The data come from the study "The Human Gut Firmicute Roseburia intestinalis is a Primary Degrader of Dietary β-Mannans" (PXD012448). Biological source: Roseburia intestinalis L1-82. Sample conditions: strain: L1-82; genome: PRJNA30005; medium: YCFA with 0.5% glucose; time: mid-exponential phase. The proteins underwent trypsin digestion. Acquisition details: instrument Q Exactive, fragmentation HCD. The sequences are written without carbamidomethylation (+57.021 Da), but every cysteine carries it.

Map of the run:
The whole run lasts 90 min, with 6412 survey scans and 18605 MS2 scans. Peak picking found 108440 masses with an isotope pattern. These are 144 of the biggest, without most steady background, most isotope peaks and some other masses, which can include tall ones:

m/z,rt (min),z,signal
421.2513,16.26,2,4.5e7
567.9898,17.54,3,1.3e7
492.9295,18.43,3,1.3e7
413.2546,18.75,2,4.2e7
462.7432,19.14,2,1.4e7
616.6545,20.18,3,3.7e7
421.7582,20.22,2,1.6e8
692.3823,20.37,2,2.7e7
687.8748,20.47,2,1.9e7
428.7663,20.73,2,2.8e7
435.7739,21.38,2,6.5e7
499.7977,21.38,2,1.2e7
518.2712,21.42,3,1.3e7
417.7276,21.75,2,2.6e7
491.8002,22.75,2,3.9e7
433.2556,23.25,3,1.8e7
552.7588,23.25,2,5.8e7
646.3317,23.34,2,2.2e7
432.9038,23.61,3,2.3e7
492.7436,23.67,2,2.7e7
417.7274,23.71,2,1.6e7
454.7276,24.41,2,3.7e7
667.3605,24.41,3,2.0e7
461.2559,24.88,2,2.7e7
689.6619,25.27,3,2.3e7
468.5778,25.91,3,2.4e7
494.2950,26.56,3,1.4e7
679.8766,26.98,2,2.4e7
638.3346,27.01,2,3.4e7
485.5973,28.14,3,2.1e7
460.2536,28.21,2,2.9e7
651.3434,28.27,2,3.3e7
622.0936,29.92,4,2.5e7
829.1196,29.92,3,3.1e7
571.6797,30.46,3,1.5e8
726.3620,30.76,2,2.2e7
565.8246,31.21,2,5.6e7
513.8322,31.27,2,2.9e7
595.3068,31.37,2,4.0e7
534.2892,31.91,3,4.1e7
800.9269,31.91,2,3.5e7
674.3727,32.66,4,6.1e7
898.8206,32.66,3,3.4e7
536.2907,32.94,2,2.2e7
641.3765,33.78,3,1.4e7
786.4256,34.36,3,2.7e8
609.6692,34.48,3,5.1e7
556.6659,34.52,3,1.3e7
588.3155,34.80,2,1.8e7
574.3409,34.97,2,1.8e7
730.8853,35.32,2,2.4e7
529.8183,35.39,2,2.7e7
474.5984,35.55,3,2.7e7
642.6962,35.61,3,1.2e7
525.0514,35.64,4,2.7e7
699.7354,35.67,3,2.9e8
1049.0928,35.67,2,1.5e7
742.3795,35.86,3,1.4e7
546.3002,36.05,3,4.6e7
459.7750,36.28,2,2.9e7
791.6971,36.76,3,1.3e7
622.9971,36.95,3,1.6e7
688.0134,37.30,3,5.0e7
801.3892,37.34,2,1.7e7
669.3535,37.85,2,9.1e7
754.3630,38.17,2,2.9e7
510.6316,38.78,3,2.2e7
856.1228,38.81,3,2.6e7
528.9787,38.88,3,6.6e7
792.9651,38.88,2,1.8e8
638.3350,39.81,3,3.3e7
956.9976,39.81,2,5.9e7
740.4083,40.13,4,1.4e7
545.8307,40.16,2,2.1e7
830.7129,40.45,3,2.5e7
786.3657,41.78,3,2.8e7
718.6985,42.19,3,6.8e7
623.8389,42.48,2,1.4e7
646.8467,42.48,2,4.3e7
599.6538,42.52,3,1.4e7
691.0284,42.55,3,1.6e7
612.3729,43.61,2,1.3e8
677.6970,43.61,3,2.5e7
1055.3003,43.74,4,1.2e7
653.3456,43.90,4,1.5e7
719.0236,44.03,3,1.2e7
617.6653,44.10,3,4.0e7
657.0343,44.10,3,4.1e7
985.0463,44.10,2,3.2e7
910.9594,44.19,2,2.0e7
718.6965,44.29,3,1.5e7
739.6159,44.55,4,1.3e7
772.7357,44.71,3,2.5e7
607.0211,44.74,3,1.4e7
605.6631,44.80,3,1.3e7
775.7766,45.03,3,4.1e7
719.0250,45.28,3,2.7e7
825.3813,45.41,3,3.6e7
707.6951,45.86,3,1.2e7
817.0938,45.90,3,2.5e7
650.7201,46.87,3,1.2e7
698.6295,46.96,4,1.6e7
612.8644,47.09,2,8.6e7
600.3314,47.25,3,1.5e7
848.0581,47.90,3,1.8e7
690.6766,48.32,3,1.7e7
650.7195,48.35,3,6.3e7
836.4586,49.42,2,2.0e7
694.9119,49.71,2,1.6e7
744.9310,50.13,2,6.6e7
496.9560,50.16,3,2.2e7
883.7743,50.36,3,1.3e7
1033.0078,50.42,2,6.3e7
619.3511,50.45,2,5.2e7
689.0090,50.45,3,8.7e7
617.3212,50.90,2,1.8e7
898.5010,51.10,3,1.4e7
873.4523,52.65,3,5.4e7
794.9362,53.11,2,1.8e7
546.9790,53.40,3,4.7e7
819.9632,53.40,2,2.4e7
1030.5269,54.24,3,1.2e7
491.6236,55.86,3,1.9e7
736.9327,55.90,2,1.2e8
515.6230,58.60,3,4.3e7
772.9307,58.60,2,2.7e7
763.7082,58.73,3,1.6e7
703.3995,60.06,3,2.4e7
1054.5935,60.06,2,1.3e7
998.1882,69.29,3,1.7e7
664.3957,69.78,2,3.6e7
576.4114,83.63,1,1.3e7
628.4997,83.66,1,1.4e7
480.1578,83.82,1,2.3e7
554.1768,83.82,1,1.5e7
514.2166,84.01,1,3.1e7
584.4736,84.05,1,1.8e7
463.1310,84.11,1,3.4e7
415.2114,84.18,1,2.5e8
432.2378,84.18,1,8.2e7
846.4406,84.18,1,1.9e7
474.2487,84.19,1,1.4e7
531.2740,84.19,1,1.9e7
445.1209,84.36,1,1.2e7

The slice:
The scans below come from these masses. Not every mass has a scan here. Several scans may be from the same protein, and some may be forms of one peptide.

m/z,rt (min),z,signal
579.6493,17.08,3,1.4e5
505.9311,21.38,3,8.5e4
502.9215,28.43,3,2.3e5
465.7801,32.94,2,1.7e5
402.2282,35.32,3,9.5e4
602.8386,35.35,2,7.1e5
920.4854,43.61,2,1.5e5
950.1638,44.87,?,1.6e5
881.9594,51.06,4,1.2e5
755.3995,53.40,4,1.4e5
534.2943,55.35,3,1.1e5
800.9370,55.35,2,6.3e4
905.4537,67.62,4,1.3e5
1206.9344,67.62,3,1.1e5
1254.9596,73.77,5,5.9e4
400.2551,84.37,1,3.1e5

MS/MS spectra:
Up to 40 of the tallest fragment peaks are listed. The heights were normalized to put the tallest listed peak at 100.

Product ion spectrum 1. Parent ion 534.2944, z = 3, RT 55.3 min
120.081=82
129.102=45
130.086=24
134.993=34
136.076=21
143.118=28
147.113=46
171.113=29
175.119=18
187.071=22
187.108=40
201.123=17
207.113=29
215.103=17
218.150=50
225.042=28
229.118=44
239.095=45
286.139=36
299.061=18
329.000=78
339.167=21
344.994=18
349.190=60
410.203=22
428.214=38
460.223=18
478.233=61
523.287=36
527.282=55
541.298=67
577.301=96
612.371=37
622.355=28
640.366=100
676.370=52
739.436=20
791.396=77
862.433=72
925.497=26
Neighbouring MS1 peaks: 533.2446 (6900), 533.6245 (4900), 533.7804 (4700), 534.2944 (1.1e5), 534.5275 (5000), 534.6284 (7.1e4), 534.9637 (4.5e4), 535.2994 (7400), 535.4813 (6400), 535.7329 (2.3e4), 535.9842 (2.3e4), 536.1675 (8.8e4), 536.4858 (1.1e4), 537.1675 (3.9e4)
Candidate: LPTASAVVADVVEMAK
Match confidence: near certain, 99%
From: Homoserine dehydrogenase (hom, C7G593)
Peak assignments:
* 640.366 = b7
* 577.301 = y5
* 791.396 = y7
* 862.433 = y8
* 541.298 = b6
* 478.233 = y4
* 349.190 = y3
* 527.282 = internal PTASAV
* 676.370 = y6
* 218.150 = y2
* 147.113 = y1
* 129.102 = y1-H2O
* 229.118 = internal VE
* 187.108 = internal DV-CO
* 428.214 = internal PTASA
* 612.371 = a7
* 523.287 = b6-H2O
* 286.139 = internal VAD
* 171.113 = internal AV
* 622.355 = b7-H2O
* 143.118 = internal AV-CO
* 925.497 = b10
* 130.086 = y1-NH3
* 187.071 = internal AD
* 739.436 = b8
* 460.223 = y4-H2O
* 201.123 = y2-NH3
* 215.103 = internal DV

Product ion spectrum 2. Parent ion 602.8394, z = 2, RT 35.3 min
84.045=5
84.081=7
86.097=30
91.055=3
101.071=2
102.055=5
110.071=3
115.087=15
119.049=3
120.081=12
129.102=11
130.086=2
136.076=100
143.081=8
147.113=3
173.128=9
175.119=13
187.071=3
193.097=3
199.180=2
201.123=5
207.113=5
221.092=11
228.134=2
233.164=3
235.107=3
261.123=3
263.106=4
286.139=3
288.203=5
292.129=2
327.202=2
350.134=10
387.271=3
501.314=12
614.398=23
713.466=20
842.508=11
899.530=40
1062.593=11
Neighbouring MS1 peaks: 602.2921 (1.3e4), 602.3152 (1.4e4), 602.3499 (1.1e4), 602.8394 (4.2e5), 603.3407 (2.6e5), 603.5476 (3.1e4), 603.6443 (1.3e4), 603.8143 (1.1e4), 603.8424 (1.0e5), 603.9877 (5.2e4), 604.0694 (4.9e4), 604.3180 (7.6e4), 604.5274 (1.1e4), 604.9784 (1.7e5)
Candidate: AAYGEVLNVIR
Match confidence: near certain, 99%
From: Homoserine dehydrogenase (hom, C7G593)
Peak assignments:
* 136.076 = imm. Y
* 899.530 = y8
* 86.097 = imm. L/I
* 614.398 = y5
* 713.466 = y6
* 115.087 = a2
* 175.119 = y1
* 501.314 = y4
* 221.092 = internal YG
* 842.508 = y7
* 1062.593 = y9
* 350.134 = internal YGE
* 143.081 = b2
* 102.055 = imm. E
* 207.113 = internal AY-CO
* 288.203 = y2
* 84.045 = imm. E-H2O
* 286.139 = internal GEV
* 387.271 = y3
* 187.071 = internal GE
* 193.097 = internal YG-CO
* 235.107 = internal AY
* 327.202 = internal VLN
* 228.134 = internal LN
* 292.129 = internal AYG

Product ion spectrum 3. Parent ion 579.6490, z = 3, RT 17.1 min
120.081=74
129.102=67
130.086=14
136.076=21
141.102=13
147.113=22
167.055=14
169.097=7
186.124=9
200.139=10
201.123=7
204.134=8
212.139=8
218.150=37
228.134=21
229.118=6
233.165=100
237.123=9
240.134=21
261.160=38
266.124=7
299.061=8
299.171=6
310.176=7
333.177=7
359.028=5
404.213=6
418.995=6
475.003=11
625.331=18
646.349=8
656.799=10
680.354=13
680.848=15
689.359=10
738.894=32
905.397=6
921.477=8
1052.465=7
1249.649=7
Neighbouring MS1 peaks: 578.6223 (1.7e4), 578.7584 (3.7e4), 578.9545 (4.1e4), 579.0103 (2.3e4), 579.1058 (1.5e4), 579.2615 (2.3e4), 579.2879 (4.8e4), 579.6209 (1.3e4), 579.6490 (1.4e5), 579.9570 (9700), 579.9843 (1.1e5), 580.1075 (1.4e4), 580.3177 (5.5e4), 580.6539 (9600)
Candidate: FIVQAEKFQNKADAK
Match confidence: near certain, 99%
From: Fluoroacetyl-CoA thioesterase (flK, C7GFP3)
Peak assignments:
* 233.165 = a2
* 120.081 = imm. F
* 129.102 = y1-H2O
* 261.160 = b2
* 218.150 = y2
* 738.894 = y13(2+)
* 147.113 = y1
* 228.134 = internal VQ
* 625.331 = y11(2+)
* 680.848 = y12-NH3(2+)
* 130.086 = y1-NH3
* 680.354 = y12-H2O(2+)
* 689.359 = y12(2+)
* 200.139 = y2-H2O
* 921.477 = y8
* 646.349 = y6
* 201.123 = y2-NH3
* 1249.649 = y11
* 333.177 = y3
* 404.213 = y4
* 299.171 = internal VQA

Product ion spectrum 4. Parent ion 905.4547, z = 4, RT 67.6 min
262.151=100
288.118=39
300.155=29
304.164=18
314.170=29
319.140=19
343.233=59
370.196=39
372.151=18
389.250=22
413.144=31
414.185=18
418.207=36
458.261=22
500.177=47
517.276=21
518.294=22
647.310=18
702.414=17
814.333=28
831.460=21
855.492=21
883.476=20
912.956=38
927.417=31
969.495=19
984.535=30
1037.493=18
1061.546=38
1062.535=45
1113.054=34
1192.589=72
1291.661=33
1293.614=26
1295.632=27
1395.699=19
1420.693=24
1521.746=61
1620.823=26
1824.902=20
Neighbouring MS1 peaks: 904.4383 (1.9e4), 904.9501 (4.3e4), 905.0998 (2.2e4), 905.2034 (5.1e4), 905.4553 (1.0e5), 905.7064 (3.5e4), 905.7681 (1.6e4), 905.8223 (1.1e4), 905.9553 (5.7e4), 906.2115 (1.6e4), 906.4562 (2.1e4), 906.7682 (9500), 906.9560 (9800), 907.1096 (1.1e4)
Candidate: VFGNVEYIDAQGVTGELGFVTEVMTEEALENKK picked at isotope +2
Match confidence: near certain, 99%
From: Homoserine dehydrogenase (hom, C7G593)
Peak assignments:
* 1192.589 = y10
* 1521.746 = y13
* 1062.535 = y19(2+)
* 288.118 = internal TGE
* 912.956 = y16(2+)
* 1061.546 = y9
* 418.207 = b4
* 1113.054 = y20(2+)
* 1291.661 = y11
* 300.155 = internal IDA
* 314.170 = internal EAL
* 1620.823 = y14
* 1293.614 = b12
* 1420.693 = y12
* 389.250 = y3
* 518.294 = y4
* 517.276 = b5
* 831.460 = y7
* 1824.902 = y16
* 319.140 = internal FGN
* 969.495 = y17(2+)
* 1395.699 = y26-H2O(2+)
* 1037.493 = b9
* 304.164 = b3
* 372.151 = internal DAQG
* 702.414 = y6

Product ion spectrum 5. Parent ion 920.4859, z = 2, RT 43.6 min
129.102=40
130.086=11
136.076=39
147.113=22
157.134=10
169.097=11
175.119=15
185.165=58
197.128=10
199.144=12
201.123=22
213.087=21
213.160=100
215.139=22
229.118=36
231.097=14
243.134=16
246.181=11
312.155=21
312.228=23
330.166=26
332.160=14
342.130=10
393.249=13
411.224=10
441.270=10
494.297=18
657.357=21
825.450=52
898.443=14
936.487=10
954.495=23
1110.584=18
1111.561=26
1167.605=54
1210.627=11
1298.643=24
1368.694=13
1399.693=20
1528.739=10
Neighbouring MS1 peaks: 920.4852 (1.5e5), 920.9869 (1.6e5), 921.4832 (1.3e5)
Candidate: IVVETMGGVEPAYTFVK
Match confidence: near certain, 99%
From: Homoserine dehydrogenase (hom, C7G593)
Peak assignments:
* 213.160 = b2
* 185.165 = a2
* 1167.605 = y11
* 825.450 = y7
* 129.102 = y1-H2O
* 136.076 = imm. Y
* 229.118 = internal VE
* 330.166 = internal VET
* 1298.643 = y12
* 954.495 = y8
* 312.228 = b3
* 201.123 = internal VE-CO
* 147.113 = y1
* 312.155 = internal VET-H2O
* 657.357 = y5
* 1399.693 = y13
* 494.297 = y4
* 1110.584 = y10
* 332.160 = internal PAY
* 393.249 = y3
* 199.144 = internal VV
* 169.097 = internal PA
* 130.086 = y1-NH3
* 246.181 = y2
* 441.270 = b4
* 1528.739 = y14
* 936.487 = y8-H2O
Apparently also in the isolation window: ETELGTVNVMTGIYTGR (2+, m/z 920.96): y1 175.119, b2 231.097, y8 898.443, y10 1111.561, y11 1210.627, y13 1368.694

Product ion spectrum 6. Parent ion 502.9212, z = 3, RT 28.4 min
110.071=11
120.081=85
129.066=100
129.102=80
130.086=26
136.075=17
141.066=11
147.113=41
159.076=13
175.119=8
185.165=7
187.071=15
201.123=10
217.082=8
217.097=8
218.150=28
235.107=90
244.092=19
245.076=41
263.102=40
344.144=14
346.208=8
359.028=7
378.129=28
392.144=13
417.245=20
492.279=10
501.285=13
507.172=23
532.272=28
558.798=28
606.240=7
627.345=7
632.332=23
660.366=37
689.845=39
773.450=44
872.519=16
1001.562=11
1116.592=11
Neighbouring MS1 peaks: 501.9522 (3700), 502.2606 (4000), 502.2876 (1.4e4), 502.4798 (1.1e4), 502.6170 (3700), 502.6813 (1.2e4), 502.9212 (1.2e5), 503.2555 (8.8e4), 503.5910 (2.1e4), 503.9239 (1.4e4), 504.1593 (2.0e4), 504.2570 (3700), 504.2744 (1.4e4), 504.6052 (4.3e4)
Candidate: GADFDEVLKDAQAK
Match confidence: near certain, 99%
From: Homoserine dehydrogenase (hom, C7G593)
Peak assignments:
* 129.066 = b2
* 235.107 = internal DF-CO
* 120.081 = imm. F
* 129.102 = y1-H2O
* 773.450 = y7
* 245.076 = internal DE
* 147.113 = y1
* 263.102 = internal DF
* 689.845 = y12(2+)
* 660.366 = y6
* 218.150 = y2
* 558.798 = y10(2+)
* 378.129 = internal DFD
* 532.272 = y5
* 130.086 = y1-NH3
* 632.332 = y11(2+)
* 507.172 = internal DFDE
* 417.245 = y4
* 244.092 = b3
* 872.519 = y8
* 187.071 = internal AD
* 344.144 = internal DEV
* 392.144 = internal FDE
* 159.076 = internal AD-CO
* 501.285 = y9(2+)
* 1116.592 = y10
* 1001.562 = y9
* 201.123 = y2-NH3
* 492.279 = y9-H2O(2+)
* 217.082 = internal DE-CO
* 346.208 = y3

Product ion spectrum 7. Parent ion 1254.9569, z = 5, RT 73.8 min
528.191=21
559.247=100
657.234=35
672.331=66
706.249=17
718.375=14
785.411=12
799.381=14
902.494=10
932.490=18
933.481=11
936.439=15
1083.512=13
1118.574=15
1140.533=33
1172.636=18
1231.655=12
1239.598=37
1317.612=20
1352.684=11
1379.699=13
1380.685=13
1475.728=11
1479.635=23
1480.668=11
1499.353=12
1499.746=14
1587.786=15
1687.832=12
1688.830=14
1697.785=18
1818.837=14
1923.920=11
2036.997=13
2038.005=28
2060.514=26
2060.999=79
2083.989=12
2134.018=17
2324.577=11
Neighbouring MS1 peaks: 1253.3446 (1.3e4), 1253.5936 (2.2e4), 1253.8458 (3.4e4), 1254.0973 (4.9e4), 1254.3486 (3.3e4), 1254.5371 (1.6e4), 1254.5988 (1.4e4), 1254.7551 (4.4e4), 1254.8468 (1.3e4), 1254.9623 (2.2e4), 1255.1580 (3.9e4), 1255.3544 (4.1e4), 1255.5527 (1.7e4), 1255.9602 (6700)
Candidate: no reliable match

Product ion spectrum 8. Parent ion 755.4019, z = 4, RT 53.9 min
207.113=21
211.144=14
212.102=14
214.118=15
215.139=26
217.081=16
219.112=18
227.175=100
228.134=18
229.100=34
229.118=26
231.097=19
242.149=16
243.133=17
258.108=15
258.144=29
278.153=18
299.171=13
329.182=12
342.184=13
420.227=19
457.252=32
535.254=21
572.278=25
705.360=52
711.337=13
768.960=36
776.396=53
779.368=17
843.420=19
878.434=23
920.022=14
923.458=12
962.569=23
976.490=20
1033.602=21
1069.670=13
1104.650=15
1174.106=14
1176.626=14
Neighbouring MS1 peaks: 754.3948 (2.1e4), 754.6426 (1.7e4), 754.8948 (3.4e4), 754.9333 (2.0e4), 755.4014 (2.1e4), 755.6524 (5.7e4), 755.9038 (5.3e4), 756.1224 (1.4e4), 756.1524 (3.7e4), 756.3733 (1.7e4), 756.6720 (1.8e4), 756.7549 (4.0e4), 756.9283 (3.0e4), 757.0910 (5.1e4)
Candidate: no confident match

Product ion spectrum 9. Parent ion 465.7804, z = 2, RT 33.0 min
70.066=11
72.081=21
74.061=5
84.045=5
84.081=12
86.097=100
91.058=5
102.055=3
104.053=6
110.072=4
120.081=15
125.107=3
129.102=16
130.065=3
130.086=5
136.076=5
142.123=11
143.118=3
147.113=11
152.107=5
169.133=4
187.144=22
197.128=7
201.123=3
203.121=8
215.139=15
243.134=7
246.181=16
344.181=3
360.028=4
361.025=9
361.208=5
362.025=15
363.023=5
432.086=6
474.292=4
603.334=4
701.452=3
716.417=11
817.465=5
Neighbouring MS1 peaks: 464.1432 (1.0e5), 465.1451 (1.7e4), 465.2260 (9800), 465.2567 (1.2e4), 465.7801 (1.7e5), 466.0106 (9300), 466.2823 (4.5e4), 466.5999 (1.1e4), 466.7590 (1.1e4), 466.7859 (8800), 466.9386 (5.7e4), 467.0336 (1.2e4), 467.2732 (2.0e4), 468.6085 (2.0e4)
Candidate: LTLEIDVK
Match confidence: near certain, 99%
From: Bacterial Ig-like domain-containing protein (RIL182_01449, C7GF89)
Peak assignments:
* 86.097 = imm. L/I
* 187.144 = a2
* 72.081 = imm. V
* 129.102 = y1-H2O
* 246.181 = y2
* 215.139 = b2
* 84.081 = imm. K-NH3
* 147.113 = y1
* 716.417 = y6
* 243.134 = internal LE
* 197.128 = b2-H2O
* 130.086 = y1-NH3
* 74.061 = imm. T
* 361.208 = y3
* 817.465 = y7
* 84.045 = imm. E-H2O
* 474.292 = y4
* 603.334 = y5
* 344.181 = y3-NH3
* 102.055 = imm. E

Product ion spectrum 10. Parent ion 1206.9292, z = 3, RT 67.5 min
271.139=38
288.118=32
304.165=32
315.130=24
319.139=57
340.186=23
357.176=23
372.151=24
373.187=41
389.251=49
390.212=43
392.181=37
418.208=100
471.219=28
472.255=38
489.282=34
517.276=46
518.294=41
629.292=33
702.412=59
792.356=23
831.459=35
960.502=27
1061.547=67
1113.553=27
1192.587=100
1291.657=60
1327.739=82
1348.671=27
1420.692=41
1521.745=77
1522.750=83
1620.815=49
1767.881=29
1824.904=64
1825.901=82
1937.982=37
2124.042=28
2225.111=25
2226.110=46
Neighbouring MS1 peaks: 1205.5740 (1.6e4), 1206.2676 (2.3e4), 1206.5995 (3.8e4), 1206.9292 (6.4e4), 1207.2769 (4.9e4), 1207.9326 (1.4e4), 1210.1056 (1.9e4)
Candidate: VFGNVEYIDAQ(deam)GVTGELGFVTEVMTEEALENKK picked at isotope +1
Match confidence: toss-up, 55%
Lower-ranked matches: VFGNVEYIDAQGVTGELGFVTEVMTEEALENKK picked at isotope +2 - long shot, 35%
From: Homoserine dehydrogenase (hom, C7G593)
Peak assignments (top candidate):
* 1192.587 = y10
* 418.208 = b4
* 1522.750 = y13 M+1
* 1825.901 = y16 M+1
* 1521.745 = y13
* 1061.547 = y9
* 1824.904 = y16
* 1291.657 = y11
* 702.412 = y6
* 319.139 = internal FGN
* 1620.815 = y14
* 389.251 = y3
* 517.276 = b5
* 2226.110 = y20 M+1
* 390.212 = a4
* 1420.692 = y12
* 518.294 = y4
* 271.139 = internal GNV
* 392.181 = internal VEY
* 1937.982 = y17
* 831.459 = y7
* 489.282 = a5
* 629.292 = b6-NH3
* 304.165 = b3
* 288.118 = internal TGE
* 1767.881 = y15
* 2124.042 = y19
* 960.502 = y8
* 2225.111 = y20
* 792.356 = b7-NH3
* 357.176 = internal LEN

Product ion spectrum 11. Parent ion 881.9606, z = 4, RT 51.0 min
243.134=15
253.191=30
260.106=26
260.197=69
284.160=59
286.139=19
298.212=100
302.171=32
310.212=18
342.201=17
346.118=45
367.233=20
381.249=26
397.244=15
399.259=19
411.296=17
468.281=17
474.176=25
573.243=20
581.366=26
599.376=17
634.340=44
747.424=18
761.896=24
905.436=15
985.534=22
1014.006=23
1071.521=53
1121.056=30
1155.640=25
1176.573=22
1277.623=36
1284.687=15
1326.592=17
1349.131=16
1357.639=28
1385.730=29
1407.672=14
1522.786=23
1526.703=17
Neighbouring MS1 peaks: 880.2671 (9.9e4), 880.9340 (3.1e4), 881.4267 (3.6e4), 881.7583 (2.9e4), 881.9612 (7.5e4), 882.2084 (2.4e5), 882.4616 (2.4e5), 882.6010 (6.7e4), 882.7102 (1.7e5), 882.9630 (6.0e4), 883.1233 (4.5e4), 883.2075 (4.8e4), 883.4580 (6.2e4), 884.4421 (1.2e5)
Candidate: IAILTSLVCGQQVDFEDIHTEGITHISATDIK
Match confidence: near certain, 99%
From: Homoserine dehydrogenase (hom, C7G593)
Peak assignments:
* 298.212 = b3
* 260.197 = y2
* 284.160 = internal LTS-H2O
* 1071.521 = y19(2+)
* 346.118 = internal CGQ
* 634.340 = y6
* 1277.623 = y23(2+)
* 302.171 = internal LTS
* 1121.056 = b20(2+)
* 1385.730 = y13
* 1357.639 = y24(2+)
* 581.366 = b6-H2O
* 260.106 = internal VC
* 474.176 = internal CGQQ
* 1155.640 = y11
* 761.896 = y14(2+)
* 1014.006 = y18(2+)
* 1522.786 = y14
* 985.534 = y9
* 1176.573 = b21-H2O(2+)
* 399.259 = internal AILT
* 747.424 = y7
* 411.296 = b4
* 599.376 = b6
* 1349.131 = y24-NH3(2+)
* 905.436 = y24(3+)
* 1284.687 = b12

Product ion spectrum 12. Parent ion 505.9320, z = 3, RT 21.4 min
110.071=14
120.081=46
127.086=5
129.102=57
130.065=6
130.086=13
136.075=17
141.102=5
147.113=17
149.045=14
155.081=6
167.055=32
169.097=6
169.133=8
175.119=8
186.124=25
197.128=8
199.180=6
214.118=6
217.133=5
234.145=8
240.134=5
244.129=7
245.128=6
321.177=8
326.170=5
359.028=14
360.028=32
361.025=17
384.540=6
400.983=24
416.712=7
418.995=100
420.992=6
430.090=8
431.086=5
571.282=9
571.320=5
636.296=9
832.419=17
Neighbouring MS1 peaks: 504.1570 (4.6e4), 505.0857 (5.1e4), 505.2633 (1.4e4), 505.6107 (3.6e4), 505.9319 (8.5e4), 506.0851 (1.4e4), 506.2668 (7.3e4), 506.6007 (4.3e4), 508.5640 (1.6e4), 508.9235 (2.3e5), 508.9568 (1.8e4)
Candidate: NVDKNIPVEWSSK
Match confidence: near certain, 99%
From: Homoserine dehydrogenase (hom, C7G593)
Peak assignments:
* 129.102 = y1-H2O
* 186.124 = a2
* 147.113 = y1
* 832.419 = y7
* 130.086 = y1-NH3
* 636.296 = y5
* 571.282 = b5
* 234.145 = y2
* 321.177 = y3
* 416.712 = y7(2+)
* 245.128 = y4-H2O(2+)
* 214.118 = b2
* 326.170 = internal PVE

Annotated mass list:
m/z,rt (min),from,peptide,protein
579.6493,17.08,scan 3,FIVQAEKFQNKADAK,flK
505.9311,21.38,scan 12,NVDKNIPVEWSSK,hom
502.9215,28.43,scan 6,GADFDEVLKDAQAK,hom
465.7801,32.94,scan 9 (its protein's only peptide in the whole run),LTLEIDVK,Bacterial Ig-like domain-containing protein (C7GF89) (rests on one peptide)
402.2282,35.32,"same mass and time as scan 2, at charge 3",AAYGEVLNVIR,hom
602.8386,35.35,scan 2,AAYGEVLNVIR,hom
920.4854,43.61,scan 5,IVVETMGGVEPAYTFVK,hom
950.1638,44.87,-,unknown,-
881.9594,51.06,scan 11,IAILTSLVCGQQVDFEDIHTEGITHISATDIK,hom
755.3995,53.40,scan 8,unknown,-
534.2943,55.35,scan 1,LPTASAVVADVVEMAK,hom
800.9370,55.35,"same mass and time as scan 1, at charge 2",LPTASAVVADVVEMAK,hom
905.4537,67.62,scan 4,VFGNVEYIDAQGVTGELGFVTEVMTEEALENKK picked at isotope +2,hom
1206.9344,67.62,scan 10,VFGNVEYIDAQ(deam)GVTGELGFVTEVMTEEALENKK picked at isotope +1 (uncertain),hom
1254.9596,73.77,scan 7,unknown,-
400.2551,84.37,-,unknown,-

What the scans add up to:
- Scans 1, 2, 4, 5, 6, 10, 11 and 12: 7 peptides of Homoserine dehydrogenase (hom, C7G593). These scans cover residues 69-85, 167-180, 200-231, 298-326 and 355-398 of its 400 residues.